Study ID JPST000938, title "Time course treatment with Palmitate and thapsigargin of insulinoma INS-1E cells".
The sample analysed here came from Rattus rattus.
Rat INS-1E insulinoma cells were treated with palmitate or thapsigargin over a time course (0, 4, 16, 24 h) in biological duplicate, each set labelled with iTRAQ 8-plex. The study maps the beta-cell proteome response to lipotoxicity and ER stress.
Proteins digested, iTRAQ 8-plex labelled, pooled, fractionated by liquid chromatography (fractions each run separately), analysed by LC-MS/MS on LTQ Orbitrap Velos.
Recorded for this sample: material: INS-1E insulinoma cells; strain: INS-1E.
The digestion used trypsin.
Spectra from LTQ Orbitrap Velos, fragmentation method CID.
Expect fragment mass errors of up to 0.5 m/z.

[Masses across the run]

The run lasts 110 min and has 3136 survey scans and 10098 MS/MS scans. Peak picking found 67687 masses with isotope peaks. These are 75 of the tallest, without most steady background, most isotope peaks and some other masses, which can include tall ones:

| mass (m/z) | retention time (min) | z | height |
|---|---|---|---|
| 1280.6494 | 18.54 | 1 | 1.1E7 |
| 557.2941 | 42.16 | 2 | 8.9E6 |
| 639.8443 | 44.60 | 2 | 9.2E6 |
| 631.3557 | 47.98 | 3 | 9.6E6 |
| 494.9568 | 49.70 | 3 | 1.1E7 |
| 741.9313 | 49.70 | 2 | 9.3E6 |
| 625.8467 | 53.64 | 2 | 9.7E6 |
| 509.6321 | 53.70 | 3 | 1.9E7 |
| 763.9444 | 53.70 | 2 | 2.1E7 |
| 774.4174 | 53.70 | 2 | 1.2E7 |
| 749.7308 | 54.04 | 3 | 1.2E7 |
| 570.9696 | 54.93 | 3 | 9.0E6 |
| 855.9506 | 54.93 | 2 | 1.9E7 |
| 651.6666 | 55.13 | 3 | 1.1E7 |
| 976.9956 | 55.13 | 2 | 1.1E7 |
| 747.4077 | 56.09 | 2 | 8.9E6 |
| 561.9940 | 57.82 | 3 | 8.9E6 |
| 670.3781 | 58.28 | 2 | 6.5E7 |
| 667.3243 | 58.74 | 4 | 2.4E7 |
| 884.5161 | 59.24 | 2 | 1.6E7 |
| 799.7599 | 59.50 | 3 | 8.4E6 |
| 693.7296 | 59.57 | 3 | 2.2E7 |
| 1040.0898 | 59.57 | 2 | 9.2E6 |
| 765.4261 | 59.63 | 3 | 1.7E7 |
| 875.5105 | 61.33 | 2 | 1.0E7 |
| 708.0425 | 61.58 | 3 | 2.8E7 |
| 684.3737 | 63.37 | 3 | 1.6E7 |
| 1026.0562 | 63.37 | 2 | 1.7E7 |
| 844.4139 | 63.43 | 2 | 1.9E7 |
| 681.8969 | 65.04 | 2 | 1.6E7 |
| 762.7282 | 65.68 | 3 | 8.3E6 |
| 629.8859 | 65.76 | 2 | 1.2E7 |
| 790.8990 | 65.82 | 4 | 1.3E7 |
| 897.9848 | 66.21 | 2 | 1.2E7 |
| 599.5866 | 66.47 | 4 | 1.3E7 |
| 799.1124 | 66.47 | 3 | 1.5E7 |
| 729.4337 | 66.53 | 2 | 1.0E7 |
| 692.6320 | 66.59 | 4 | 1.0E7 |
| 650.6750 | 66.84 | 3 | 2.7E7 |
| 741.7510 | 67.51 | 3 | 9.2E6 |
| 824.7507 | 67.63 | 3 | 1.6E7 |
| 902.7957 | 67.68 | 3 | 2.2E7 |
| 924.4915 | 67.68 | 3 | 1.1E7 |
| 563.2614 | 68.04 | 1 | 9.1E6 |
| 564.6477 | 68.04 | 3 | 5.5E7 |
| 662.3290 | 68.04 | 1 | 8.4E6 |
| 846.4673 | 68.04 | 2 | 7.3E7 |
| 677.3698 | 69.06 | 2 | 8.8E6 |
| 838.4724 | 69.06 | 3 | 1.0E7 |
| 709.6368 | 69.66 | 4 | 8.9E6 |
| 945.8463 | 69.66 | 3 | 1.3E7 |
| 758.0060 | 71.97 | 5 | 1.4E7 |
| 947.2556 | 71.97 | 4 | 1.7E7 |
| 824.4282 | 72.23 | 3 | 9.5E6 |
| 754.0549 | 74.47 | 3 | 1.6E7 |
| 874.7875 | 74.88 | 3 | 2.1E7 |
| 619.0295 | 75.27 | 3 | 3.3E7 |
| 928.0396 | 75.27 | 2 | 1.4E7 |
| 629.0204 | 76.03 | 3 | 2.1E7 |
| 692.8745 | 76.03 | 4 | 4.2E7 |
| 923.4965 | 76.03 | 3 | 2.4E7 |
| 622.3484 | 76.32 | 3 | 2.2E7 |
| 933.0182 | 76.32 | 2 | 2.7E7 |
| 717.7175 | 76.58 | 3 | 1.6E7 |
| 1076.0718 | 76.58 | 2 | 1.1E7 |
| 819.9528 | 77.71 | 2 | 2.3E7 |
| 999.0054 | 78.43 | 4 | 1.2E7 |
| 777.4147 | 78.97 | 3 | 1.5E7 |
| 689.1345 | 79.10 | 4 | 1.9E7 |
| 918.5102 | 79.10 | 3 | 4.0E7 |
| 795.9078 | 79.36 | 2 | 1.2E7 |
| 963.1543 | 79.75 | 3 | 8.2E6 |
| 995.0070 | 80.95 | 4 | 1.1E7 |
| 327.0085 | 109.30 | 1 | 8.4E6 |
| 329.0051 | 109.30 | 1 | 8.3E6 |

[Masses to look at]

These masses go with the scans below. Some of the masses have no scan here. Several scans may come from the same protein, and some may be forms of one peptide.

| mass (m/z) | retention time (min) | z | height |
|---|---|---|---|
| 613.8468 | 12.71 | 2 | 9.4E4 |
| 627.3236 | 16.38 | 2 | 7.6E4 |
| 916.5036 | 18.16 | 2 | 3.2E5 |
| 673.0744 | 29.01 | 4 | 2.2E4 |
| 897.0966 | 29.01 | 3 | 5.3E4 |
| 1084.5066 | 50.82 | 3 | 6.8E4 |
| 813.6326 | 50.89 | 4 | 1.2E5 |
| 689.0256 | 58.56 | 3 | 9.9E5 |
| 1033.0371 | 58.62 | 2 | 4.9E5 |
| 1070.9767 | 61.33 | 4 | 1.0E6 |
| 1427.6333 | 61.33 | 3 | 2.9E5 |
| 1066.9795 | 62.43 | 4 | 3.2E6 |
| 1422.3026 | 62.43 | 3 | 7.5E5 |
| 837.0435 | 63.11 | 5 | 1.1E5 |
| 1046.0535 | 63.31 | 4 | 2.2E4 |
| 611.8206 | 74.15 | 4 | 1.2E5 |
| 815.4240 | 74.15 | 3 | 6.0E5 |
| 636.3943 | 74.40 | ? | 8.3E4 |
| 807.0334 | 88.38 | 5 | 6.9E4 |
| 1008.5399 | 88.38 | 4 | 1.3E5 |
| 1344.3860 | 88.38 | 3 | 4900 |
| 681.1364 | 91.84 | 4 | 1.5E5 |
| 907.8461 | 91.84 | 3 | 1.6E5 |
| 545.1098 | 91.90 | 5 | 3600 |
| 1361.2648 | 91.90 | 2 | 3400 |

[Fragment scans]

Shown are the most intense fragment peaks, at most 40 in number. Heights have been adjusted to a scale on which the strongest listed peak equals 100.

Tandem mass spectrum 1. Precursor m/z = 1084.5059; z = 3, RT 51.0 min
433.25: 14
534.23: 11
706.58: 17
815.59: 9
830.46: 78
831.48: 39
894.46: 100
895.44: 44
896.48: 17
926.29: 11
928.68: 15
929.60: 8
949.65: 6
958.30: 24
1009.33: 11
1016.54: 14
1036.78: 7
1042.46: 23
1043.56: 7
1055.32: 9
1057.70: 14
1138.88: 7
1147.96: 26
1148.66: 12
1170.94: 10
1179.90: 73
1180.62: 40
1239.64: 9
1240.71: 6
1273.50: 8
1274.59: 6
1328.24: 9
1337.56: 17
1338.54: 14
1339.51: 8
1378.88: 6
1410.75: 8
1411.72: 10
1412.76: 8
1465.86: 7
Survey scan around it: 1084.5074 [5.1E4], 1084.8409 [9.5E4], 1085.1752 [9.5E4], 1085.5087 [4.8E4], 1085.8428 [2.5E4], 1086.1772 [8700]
Annotated peaks:
- 894.46: y8
- 1009.33: y9 +D
- 1337.56: y13
- 433.25: b1 +[+304.2054]-Q
- 815.59: b5
- 928.68: b6 +L
- 1239.64: b9 +SSH
- 1411.72: b11 +GD
- 706.58: b11(2+)
- 958.30: b16(2+)
- 1036.78: b18(2+) +TG
- 1179.90: b21(2+) +VAD
- 534.23: b2 or y4-H2O
- 1170.94: b21-H2O(2+) or b21-NH3(2+)
- 895.44: y8 iso1
- 929.60: b6 iso1
- 1240.71: b9 iso1
- 1338.54: y13 iso1
- 1412.76: b11 iso1
Candidate: [+304.2054]-QTPALLSSHGDM[+15.9949]GPSDTGVADPASSEM[+15.9949]TR
Reliability: probable, 90%
Protein: Transcriptional regulating factor 1 (Trerf1, A0A0G2K2H9, Rattus norvegicus)

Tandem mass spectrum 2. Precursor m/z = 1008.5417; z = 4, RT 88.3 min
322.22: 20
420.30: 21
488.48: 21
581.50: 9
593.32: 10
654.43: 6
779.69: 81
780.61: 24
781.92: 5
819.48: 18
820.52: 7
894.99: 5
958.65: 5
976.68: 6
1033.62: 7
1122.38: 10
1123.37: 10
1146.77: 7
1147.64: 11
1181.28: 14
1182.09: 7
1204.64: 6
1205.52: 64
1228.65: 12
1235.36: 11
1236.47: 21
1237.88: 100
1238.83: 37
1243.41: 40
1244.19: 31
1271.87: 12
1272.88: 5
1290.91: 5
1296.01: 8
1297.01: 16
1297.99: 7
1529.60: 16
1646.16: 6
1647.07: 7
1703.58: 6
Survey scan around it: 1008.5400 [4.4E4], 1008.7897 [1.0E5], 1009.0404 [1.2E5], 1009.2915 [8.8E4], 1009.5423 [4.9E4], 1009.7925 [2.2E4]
Annotated peaks:
- 322.22: y2 +FR
- 593.32: y5 +AAE
- 819.48: y7 +PE
- 488.48: y8(2+) +R
- 581.50: y10(2+) +AD
- 779.69: y14(2+)
- 1122.38: y21(2+)
- 1235.36: y23(2+) +PE
- 1181.28: y33(3+)
- 1204.64: y34(3+) +A
- 420.30: b1 +[+304.2054]-D
- 976.68: b7
- 1033.62: b8 +G
- 1146.77: b9 +L
- 781.92: b12(2+) +LFR
- 894.99: b14(2+) +PE
- 1237.88: b21(2+)
- 1228.65: b21-H2O(2+)
- 820.52: y7 iso1
Candidate: [+304.2054]-DAGTLTLGLLFRPEGLTSVIDLGPEADRPEAAEFR
Reliability: probable, 90%
Protein: Nucleolar protein 6 (Nol6, A0A0G2QC27, Rattus norvegicus)

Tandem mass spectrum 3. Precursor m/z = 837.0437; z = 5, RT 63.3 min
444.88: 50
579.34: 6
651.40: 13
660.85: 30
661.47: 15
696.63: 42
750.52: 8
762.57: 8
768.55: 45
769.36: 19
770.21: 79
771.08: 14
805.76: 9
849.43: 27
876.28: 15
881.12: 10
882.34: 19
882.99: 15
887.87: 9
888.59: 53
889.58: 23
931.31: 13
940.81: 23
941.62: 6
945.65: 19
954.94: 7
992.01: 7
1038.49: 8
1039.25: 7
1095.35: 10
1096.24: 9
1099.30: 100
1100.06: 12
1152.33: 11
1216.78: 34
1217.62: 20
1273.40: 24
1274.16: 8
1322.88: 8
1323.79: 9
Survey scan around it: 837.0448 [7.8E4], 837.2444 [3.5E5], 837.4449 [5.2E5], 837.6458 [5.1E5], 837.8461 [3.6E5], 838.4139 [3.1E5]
Annotated peaks:
- 579.34: y2 +QK[+304.2054]
- 888.59: y5 +PPD
- 444.88: y5(2+)
- 660.85: y6(2+) +K[+304.2054]
- 696.63: y7(2+) +A
- 770.21: y8(2+) +F
- 876.28: y10(2+) +IV
- 940.81: y11(2+) +E
- 1099.30: b7
- 1038.49: b13(2+)
- 1095.35: b14(2+) +N
- 889.58: y5 iso1
Candidate: [+304.2054]-AM[+15.9949]EEM[+15.9949]NGK[+304.2054]DLEGENIEIVFAK[+304.2054]PPDQK[+304.2054]
Reliability: probable, 90%
Protein: Heterogeneous nuclear ribonucleoprotein Q (Syncrip, Q7TP47, Rattus norvegicus)

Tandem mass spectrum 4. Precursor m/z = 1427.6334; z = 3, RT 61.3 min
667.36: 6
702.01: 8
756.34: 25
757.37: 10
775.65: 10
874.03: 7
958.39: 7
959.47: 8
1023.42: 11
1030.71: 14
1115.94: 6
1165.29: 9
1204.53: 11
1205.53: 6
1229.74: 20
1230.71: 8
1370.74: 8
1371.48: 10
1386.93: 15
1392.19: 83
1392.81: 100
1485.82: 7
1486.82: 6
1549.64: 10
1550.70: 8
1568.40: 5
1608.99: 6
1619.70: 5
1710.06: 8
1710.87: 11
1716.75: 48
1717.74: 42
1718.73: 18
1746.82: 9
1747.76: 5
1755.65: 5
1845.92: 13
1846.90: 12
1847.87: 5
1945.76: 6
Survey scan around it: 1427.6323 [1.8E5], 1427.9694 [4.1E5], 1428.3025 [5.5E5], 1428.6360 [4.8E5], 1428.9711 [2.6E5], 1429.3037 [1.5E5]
Annotated peaks:
- 756.34: y6
- 958.39: y8 +SD
- 1204.53: y10 +FV
- 1619.70: y15
- 1716.75: y16 +P
- 1845.92: y17 +E
- 1115.94: y21(2+)
- 1945.76: y35(2+)
- 667.36: b3 +[+304.2054]-SM[+15.9949]Q
- 757.37: y6 iso1
- 1205.53: y10 iso1
- 1717.74: y16 iso1
- 1846.90: y17 iso1
Candidate: [+304.2054]-SM[+15.9949]QP[+15.9949]GSDQNHFC[+57.0215]QPTDVAVEPSTGAVFVSDGYC[+57.0215]NSR
Reliability: unlikely, 15%
Other possibilities: [+304.2054]-SM[+15.9949]QPGSDQNHFC[+57.0215]QP[+15.9949]TDVAVEPSTGAVFVSDGYC[+57.0215]NSR - unlikely, 10%; [+304.2054]-SMQP[+15.9949]GSDQNHFC[+57.0215]QP[+15.9949]TDVAVEPSTGAVFVSDGYC[+57.0215]NSR - unlikely, 5%
The peaks do not settle the modification site.
Protein: Peptidylglycine alpha-amidating monooxygenase (Pam, P14925, Rattus norvegicus), if the peptide is right

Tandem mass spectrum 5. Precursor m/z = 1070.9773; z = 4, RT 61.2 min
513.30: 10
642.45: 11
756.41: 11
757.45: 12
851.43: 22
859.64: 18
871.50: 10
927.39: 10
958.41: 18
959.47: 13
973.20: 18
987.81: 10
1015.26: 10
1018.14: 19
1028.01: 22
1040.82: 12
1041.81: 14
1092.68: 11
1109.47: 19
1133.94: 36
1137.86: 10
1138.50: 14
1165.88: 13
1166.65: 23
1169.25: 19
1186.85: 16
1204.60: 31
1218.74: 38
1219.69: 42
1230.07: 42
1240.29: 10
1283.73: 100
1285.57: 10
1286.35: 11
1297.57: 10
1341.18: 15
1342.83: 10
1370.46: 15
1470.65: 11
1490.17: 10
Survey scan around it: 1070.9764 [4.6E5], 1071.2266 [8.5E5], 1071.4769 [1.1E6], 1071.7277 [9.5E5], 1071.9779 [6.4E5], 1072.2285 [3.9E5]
Annotated peaks:
- 756.41: y6
- 871.50: y7 +D
- 958.41: y8 +S
- 1204.60: y10 +FV
- 973.20: y18(2+)
- 1165.88: y22(2+)
- 1297.57: y35(3+)
- 927.39: b13(2+)
- 1133.94: b17(2+)
- 1169.25: b18(2+) +A
- 1218.74: b19(2+) +V
- 1285.57: y11-H2O
- 959.47: y8 iso1
Candidate: [+304.2054]-SM[+31.9898]QPGSDQNHFC[+57.0215]QPTDVAVEPSTGAVFVSDGYC[+57.0215]NSR
Reliability: unlikely, 35%
Protein: Peptidylglycine alpha-amidating monooxygenase (Pam, P14925, Rattus norvegicus), if the peptide is right

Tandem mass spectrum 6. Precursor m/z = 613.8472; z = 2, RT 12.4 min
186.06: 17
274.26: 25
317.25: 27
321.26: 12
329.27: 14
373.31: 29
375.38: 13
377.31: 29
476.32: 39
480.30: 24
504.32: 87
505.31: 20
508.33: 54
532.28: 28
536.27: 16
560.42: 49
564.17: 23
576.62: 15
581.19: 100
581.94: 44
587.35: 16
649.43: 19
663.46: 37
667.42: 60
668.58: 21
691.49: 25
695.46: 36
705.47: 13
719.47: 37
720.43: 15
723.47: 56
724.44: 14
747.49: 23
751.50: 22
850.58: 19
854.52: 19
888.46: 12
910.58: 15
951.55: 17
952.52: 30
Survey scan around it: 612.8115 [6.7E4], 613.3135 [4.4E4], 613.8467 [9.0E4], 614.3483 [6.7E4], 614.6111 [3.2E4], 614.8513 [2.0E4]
Annotated peaks: no ion series assigned
Candidate: unidentified

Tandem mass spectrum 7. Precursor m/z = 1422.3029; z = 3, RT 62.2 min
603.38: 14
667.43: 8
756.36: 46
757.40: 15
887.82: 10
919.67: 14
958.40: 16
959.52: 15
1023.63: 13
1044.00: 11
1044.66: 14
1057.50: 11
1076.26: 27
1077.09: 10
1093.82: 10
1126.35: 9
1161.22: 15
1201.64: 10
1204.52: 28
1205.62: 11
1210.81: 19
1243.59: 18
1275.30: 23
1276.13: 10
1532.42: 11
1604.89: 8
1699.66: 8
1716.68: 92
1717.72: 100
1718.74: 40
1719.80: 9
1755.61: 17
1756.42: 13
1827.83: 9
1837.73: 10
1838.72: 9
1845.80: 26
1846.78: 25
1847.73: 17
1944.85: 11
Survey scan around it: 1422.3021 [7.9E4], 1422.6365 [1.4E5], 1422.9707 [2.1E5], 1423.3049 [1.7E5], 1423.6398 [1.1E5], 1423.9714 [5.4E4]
Annotated peaks:
- 756.36: y6
- 958.40: y8 +SD
- 1057.50: y9 +V
- 1204.52: y10 +F
- 1716.68: y16
- 1845.80: y17 +E
- 1944.85: y18 +V
- 667.43: b3 +[+304.2054]-SM[+15.9949]Q
- 1023.63: b7
- 1837.73: b13
- 919.67: b13(2+)
- 1076.26: b16(2+) +PTD
- 1161.22: b18(2+) +VA
- 1210.81: b19(2+) +V
- 1275.30: b20(2+) +E
- 1604.89: b27(2+)
- 1755.61: b30(2+) +VSD
- 1699.66: y16-NH3
- 1827.83: y17-H2O
- 1201.64: b19-H2O(2+)
- 757.40: y6 iso1
- 1205.62: y10 iso1
- 1717.72: y16 iso1
- 1838.72: b13 iso1
- 1846.78: y17 iso1
Candidate: [+304.2054]-SM[+15.9949]QPGSDQNHFC[+57.0215]QPTDVAVEPSTGAVFVSDGYC[+57.0215]NSR
Reliability: probable, 90%
Protein: Peptidylglycine alpha-amidating monooxygenase (Pam, P14925, Rattus norvegicus)

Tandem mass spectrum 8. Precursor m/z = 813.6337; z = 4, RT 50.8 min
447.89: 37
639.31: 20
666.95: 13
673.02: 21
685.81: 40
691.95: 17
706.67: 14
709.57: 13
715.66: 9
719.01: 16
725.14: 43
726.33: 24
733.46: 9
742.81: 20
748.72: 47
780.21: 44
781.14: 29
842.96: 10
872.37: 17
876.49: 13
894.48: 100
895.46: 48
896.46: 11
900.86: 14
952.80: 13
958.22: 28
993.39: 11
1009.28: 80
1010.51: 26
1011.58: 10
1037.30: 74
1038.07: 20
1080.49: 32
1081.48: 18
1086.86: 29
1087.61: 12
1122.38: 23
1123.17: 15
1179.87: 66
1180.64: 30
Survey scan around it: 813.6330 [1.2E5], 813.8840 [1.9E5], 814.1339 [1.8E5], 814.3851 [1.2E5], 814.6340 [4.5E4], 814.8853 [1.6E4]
Same neutral mass as scan 1, at another charge and at about the same time. Shared peaks include scan 1's b11(2+), b16(2+), b21(2+) and y8.
Annotated peaks:
- 639.31: y5
- 726.33: y6 +S
- 894.48: y8 +PA
- 447.89: y8(2+)
- 1080.49: y10 +AD
- 706.67: b11(2+)
- 780.21: b12(2+) +M[+15.9949]
- 958.22: b16(2+)
- 1037.30: b18(2+) +TG
- 1086.86: b19(2+) +V
- 1122.38: b20(2+) +A
- 1179.87: b21(2+) +D
- 876.49: y8-H2O
- 895.46: y8 iso1
- 1081.48: y10 iso1
Candidate: [+304.2054]-QTPALLSSHGDM[+15.9949]GPSDTGVADPASSEM[+15.9949]TR
Reliability: probable, 90%
Protein: Transcriptional regulating factor 1 (Trerf1, A0A0G2K2H9, Rattus norvegicus)

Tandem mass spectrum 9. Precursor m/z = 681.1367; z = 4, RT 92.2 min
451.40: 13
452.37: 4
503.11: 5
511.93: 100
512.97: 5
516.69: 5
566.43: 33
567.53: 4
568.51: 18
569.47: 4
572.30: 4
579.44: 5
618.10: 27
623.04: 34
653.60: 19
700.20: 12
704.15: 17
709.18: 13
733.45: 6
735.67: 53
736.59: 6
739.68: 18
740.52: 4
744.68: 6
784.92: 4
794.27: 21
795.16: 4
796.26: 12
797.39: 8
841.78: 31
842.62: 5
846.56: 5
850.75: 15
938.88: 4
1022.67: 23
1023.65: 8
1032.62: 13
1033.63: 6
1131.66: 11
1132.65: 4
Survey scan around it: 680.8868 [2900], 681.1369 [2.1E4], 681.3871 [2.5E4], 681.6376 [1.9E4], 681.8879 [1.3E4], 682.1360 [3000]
Annotated peaks:
- 451.40: y1 +K[+304.2054]
- 579.44: y2 +Q
- 1022.67: y5 +PQW[+31.9898]
- 511.93: y5(2+)
- 568.51: y6(2+) +I
- 618.10: y7(2+) +V
- 653.60: y8(2+) +A
- 704.15: y9(2+) +T
- 739.68: y10(2+) +A
- 796.26: y11(2+) +L
- 733.45: b4
- 846.56: b5 +L
- 1032.62: b7 +GE
- 1131.66: b8 +V
- 566.43: b8(2+)
- 623.04: b9(2+) +L
- 709.18: b11(2+) +AT
- 744.68: b12(2+) +A
- 794.27: b13(2+) +V
- 850.75: b14(2+) +I
- 700.20: b11-H2O(2+)
- 735.67: b12-H2O(2+)
- 841.78: b14-H2O(2+)
- 452.37: y1 iso1
- 1023.65: y5 iso1
- 1033.63: b7 iso1
- 1132.65: b8 iso1
Candidate: [+304.2054]-EIADLGEVLATAVIPQW[+31.9898]QK[+304.2054]
Reliability: probable, 90%
Protein: Alanine--tRNA ligase, cytoplasmic (Aars1, P50475, Rattus norvegicus)

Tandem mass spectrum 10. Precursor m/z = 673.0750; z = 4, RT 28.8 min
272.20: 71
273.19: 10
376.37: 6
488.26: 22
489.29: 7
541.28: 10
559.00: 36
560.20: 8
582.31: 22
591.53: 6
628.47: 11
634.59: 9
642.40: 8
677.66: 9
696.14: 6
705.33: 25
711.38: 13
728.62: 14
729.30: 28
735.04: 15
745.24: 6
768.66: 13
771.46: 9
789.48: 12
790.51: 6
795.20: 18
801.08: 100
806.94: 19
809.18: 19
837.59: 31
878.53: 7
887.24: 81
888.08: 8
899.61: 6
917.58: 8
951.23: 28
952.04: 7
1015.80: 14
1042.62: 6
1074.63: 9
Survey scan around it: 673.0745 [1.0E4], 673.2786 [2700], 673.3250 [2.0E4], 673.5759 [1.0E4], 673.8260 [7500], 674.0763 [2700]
Annotated peaks:
- 272.20: y2 +PR
- 488.26: y4 +TD
- 559.00: y5 +A
- 789.48: y7 +ET
- 917.58: y8 +Q
- 376.37: b1 +[+304.2054]-A
- 809.18: b12(2+)
- 837.59: b13(2+) +G
- 887.24: b14(2+) +V
- 951.23: b15(2+) +Q
- 1015.80: b16(2+) +E
- 541.28: y5-H2O
- 642.40: y6-H2O
- 771.46: y7-H2O
- 899.61: y8-H2O
- 560.20: y5 iso1
- 790.51: y7 iso1
Candidate: [+304.2054]-ALGDTDAQQHM[+15.9949]QGVQETATDPR
Reliability: confident, 99%
Protein: Hyccin PI4KA lipid kinase complex subunit 1 (Hycc1, A0A0G2K3C7, Rattus norvegicus)

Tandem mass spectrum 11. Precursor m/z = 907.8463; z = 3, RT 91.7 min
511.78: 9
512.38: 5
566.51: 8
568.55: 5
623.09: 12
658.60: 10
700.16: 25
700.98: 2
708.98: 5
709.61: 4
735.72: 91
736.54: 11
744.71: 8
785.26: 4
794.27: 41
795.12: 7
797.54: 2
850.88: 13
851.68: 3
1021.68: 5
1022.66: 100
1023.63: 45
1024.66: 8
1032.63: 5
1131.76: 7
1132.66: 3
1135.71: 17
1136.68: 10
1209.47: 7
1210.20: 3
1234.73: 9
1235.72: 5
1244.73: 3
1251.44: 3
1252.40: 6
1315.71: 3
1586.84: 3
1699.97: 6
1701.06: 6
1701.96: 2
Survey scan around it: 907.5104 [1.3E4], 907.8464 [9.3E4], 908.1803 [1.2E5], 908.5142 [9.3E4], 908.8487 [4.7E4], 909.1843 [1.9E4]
Annotated peaks:
- 797.54: y3 +W[+31.9898]QK[+304.2054]
- 1022.66: y5 +PQ
- 511.78: y5(2+)
- 1135.71: y6 +I
- 568.55: y6(2+)
- 1234.73: y7 +V
- 1032.63: b7
- 1131.76: b8 +V
- 566.51: b8(2+)
- 1244.73: b9 +L
- 623.09: b9(2+)
- 1315.71: b10 +A
- 658.60: b10(2+)
- 708.98: b11(2+) +T
- 744.71: b12(2+) +A
- 1586.84: b13 +V
- 794.27: b13(2+)
- 1699.97: b14 +I
- 850.88: b14(2+)
- 700.16: b11-H2O(2+)
- 735.72: b12-H2O(2+)
- 1023.63: y5 iso1
- 1132.66: b8 iso1
- 1136.68: y6 iso1
- 1235.72: y7 iso1
- 1701.06: b14 iso1
Candidate: [+304.2054]-EIADLGEVLATAVIPQW[+31.9898]QK[+304.2054]
Reliability: possible, 40%
Protein: Alanine--tRNA ligase, cytoplasmic (Aars1, P50475, Rattus norvegicus), if the peptide is right

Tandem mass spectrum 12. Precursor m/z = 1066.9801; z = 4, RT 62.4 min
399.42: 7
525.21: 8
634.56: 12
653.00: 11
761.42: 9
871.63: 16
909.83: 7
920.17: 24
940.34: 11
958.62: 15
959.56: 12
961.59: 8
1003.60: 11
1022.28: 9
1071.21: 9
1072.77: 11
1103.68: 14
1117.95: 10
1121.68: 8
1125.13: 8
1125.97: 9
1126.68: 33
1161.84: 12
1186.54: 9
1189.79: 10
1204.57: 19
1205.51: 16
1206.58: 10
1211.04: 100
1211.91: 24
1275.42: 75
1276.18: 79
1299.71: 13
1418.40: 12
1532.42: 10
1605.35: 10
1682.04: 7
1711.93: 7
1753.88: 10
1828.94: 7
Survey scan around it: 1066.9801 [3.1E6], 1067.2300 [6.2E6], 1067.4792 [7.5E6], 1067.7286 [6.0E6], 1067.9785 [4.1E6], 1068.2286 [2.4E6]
The same neutral mass as scan 7, in a different charge state and at about the same time. The peaks in common include scan 7's b19(2+), b20(2+), y8 and y10.
Annotated peaks:
- 871.63: y7
- 958.62: y8 +S
- 1204.57: y10 +FV
- 1125.97: b17(2+)
- 1211.04: b19(2+) +AV
- 1275.42: b20(2+) +E
- 940.34: y8-H2O
- 1186.54: y10-H2O
- 1828.94: y17-NH3
- 1682.04: a12
- 1205.51: y10 iso1
Candidate: [+304.2054]-SM[+15.9949]QPGSDQNHFC[+57.0215]QPTDVAVEPSTGAVFVSDGYC[+57.0215]NSR
Reliability: possible, 60%
Protein: Peptidylglycine alpha-amidating monooxygenase (Pam, P14925, Rattus norvegicus), if the peptide is right

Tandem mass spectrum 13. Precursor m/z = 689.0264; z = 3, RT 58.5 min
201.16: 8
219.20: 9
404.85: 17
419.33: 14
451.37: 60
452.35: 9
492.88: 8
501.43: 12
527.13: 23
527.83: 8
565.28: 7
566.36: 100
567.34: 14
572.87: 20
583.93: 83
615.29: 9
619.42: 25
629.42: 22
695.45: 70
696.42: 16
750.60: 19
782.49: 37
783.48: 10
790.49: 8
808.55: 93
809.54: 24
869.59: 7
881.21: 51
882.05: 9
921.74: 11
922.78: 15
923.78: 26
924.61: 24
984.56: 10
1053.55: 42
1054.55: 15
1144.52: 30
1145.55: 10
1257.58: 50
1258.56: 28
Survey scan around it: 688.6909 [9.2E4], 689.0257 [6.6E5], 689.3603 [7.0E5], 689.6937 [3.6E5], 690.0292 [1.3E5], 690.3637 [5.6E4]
Annotated peaks:
- 451.37: y1 +K[+304.2054]
- 566.36: y2 +D
- 695.45: y3 +E
- 808.55: y4 +I
- 404.85: y4(2+)
- 921.74: y5 +I
- 419.33: b1 +[+304.2054]-N
- 619.42: b3 +SL
- 782.49: b4 +Y
- 869.59: b5 +S
- 984.56: b6 +D
- 492.88: b6(2+)
- 1144.52: b7 +C[+57.0215]
- 572.87: b7(2+)
- 1257.58: b8 +I
- 629.42: b8(2+)
- 750.60: b10(2+) +IE
- 790.49: y4-H2O
- 452.35: y1 iso1
- 567.34: y2 iso1
- 696.42: y3 iso1
- 783.48: b4 iso1
- 809.54: y4 iso1
- 1145.55: b7 iso1
- 1258.56: b8 iso1
Candidate: [+304.2054]-NSLYSDC[+57.0215]IIEDK[+304.2054]
Reliability: confident, 99%
Protein: Isoform 4 of SH3 and multiple ankyrin repeat domains protein 2 (Shank2, Q9QX74-4, Rattus norvegicus)

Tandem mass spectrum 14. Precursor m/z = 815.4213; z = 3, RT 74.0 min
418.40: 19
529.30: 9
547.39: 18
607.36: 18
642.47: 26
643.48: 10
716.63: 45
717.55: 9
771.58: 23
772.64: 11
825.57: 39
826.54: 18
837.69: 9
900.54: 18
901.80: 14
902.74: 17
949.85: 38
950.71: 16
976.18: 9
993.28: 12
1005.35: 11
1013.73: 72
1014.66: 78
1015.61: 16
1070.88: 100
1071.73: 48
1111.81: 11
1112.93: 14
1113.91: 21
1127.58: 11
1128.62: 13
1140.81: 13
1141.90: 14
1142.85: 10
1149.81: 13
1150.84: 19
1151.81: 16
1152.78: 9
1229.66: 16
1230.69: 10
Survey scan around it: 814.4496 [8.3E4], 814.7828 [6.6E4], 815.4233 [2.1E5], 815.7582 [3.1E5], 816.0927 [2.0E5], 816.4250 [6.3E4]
Annotated peaks:
- 529.30: y5
- 642.47: y6 +L
- 771.58: y7 +E
- 900.54: y8 +E
- 1013.73: y9 +L
- 1128.62: y10 +D
- 1229.66: y11 +T
- 949.85: y16(2+)
- 418.40: b1 +[+304.2054]-L
- 547.39: b2 +E
- 825.57: b4 +YD
- 716.63: b9(2+)
- 837.69: b11(2+) +LE
- 993.28: b14-H2O(2+)
- 643.48: y6 iso1
- 772.64: y7 iso1
- 826.54: b4 iso1
- 1230.69: y11 iso1
Candidate: [+304.2054]-LEYDAYRTDLEELSLGPR
Reliability: confident, 99%
Protein: Arfaptin-2 (Arfip2, Q6AY65, Rattus norvegicus)

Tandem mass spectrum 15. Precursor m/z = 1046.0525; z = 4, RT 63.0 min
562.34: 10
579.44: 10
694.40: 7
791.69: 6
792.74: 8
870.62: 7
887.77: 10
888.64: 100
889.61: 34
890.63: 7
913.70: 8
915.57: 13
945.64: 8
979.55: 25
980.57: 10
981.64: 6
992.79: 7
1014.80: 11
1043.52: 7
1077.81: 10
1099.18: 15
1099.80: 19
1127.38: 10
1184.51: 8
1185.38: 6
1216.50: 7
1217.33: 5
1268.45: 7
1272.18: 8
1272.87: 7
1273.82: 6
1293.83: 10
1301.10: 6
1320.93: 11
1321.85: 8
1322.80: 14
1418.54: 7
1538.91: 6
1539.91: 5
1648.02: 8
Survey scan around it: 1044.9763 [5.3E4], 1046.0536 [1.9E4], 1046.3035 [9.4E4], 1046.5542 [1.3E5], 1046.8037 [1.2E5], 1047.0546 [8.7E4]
Annotated peaks:
- 579.44: y2 +QK[+304.2054]
- 694.40: y3 +D
- 791.69: y4 +P
- 888.64: y5 +P
- 1320.93: y6 +K[+304.2054]
- 1538.91: y8 +FA
- 1268.45: y17(2+)
- 1272.87: b17(2+)
- 870.62: y5-H2O
- 889.61: y5 iso1
- 1321.85: y6 iso1
- 1539.91: y8 iso1
Candidate: [+304.2054]-AM[+15.9949]EEM[+15.9949]NGK[+304.2054]DLEGENIEIVFAK[+304.2054]PPDQK[+304.2054]
Reliability: probable, 90%
Protein: Heterogeneous nuclear ribonucleoprotein Q (Syncrip, Q7TP47, Rattus norvegicus)

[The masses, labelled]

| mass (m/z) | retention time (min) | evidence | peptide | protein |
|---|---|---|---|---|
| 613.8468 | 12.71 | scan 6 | unlabelled | - |
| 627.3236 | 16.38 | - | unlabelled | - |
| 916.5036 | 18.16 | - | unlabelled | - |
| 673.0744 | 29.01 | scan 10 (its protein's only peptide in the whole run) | [+304.2054]-ALGDTDAQQHM[+15.9949]QGVQETATDPR | Hycc1 (rests on one peptide) |
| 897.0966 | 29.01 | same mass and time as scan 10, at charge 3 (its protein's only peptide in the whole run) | [+304.2054]-ALGDTDAQQHM[+15.9949]QGVQETATDPR | Hycc1 (rests on one peptide) |
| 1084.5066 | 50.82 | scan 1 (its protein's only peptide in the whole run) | [+304.2054]-QTPALLSSHGDM[+15.9949]GPSDTGVADPASSEM[+15.9949]TR | Trerf1 (rests on one peptide) |
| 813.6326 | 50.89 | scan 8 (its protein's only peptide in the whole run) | [+304.2054]-QTPALLSSHGDM[+15.9949]GPSDTGVADPASSEM[+15.9949]TR | Trerf1 (rests on one peptide) |
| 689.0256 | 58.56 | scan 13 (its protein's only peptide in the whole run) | [+304.2054]-NSLYSDC[+57.0215]IIEDK[+304.2054] | Shank2 (rests on one peptide) |
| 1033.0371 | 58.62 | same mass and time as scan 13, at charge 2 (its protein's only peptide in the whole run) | [+304.2054]-NSLYSDC[+57.0215]IIEDK[+304.2054] | Shank2 (rests on one peptide) |
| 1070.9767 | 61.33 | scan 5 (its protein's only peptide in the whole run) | [+304.2054]-SM[+31.9898]QPGSDQNHFC[+57.0215]QPTDVAVEPSTGAVFVSDGYC[+57.0215]NSR (only a guess) | Pam, if the peptide is right (rests on one peptide) |
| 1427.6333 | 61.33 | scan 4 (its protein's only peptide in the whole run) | [+304.2054]-SM[+15.9949]QP[+15.9949]GSDQNHFC[+57.0215]QPTDVAVEPSTGAVFVSDGYC[+57.0215]NSR (only a guess) | Pam, if the peptide is right (rests on one peptide) |
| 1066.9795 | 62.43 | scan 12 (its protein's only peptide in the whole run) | [+304.2054]-SM[+15.9949]QPGSDQNHFC[+57.0215]QPTDVAVEPSTGAVFVSDGYC[+57.0215]NSR (uncertain) | Pam, if the peptide is right (rests on one peptide) |
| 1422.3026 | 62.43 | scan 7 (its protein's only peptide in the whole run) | [+304.2054]-SM[+15.9949]QPGSDQNHFC[+57.0215]QPTDVAVEPSTGAVFVSDGYC[+57.0215]NSR | Pam (rests on one peptide) |
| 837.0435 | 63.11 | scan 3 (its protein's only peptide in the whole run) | [+304.2054]-AM[+15.9949]EEM[+15.9949]NGK[+304.2054]DLEGENIEIVFAK[+304.2054]PPDQK[+304.2054] | Syncrip (rests on one peptide) |
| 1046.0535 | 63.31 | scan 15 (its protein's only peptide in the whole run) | [+304.2054]-AM[+15.9949]EEM[+15.9949]NGK[+304.2054]DLEGENIEIVFAK[+304.2054]PPDQK[+304.2054] | Syncrip (rests on one peptide) |
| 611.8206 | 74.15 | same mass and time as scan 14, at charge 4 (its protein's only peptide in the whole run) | [+304.2054]-LEYDAYRTDLEELSLGPR | Arfip2 (rests on one peptide) |
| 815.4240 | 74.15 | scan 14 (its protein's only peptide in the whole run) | [+304.2054]-LEYDAYRTDLEELSLGPR | Arfip2 (rests on one peptide) |
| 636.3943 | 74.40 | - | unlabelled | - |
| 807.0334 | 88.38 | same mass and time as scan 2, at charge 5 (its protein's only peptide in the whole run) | [+304.2054]-DAGTLTLGLLFRPEGLTSVIDLGPEADRPEAAEFR | Nol6 (rests on one peptide) |
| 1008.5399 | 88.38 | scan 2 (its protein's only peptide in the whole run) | [+304.2054]-DAGTLTLGLLFRPEGLTSVIDLGPEADRPEAAEFR | Nol6 (rests on one peptide) |
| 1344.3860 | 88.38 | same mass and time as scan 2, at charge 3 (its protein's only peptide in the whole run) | [+304.2054]-DAGTLTLGLLFRPEGLTSVIDLGPEADRPEAAEFR | Nol6 (rests on one peptide) |
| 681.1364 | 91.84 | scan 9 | [+304.2054]-EIADLGEVLATAVIPQW[+31.9898]QK[+304.2054] | Aars1 |
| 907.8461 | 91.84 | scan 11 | [+304.2054]-EIADLGEVLATAVIPQW[+31.9898]QK[+304.2054] (only a guess) | Aars1, if the peptide is right |
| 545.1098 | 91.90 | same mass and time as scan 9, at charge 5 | [+304.2054]-EIADLGEVLATAVIPQW[+31.9898]QK[+304.2054] | Aars1 |
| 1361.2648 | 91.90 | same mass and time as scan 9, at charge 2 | [+304.2054]-EIADLGEVLATAVIPQW[+31.9898]QK[+304.2054] | Aars1 |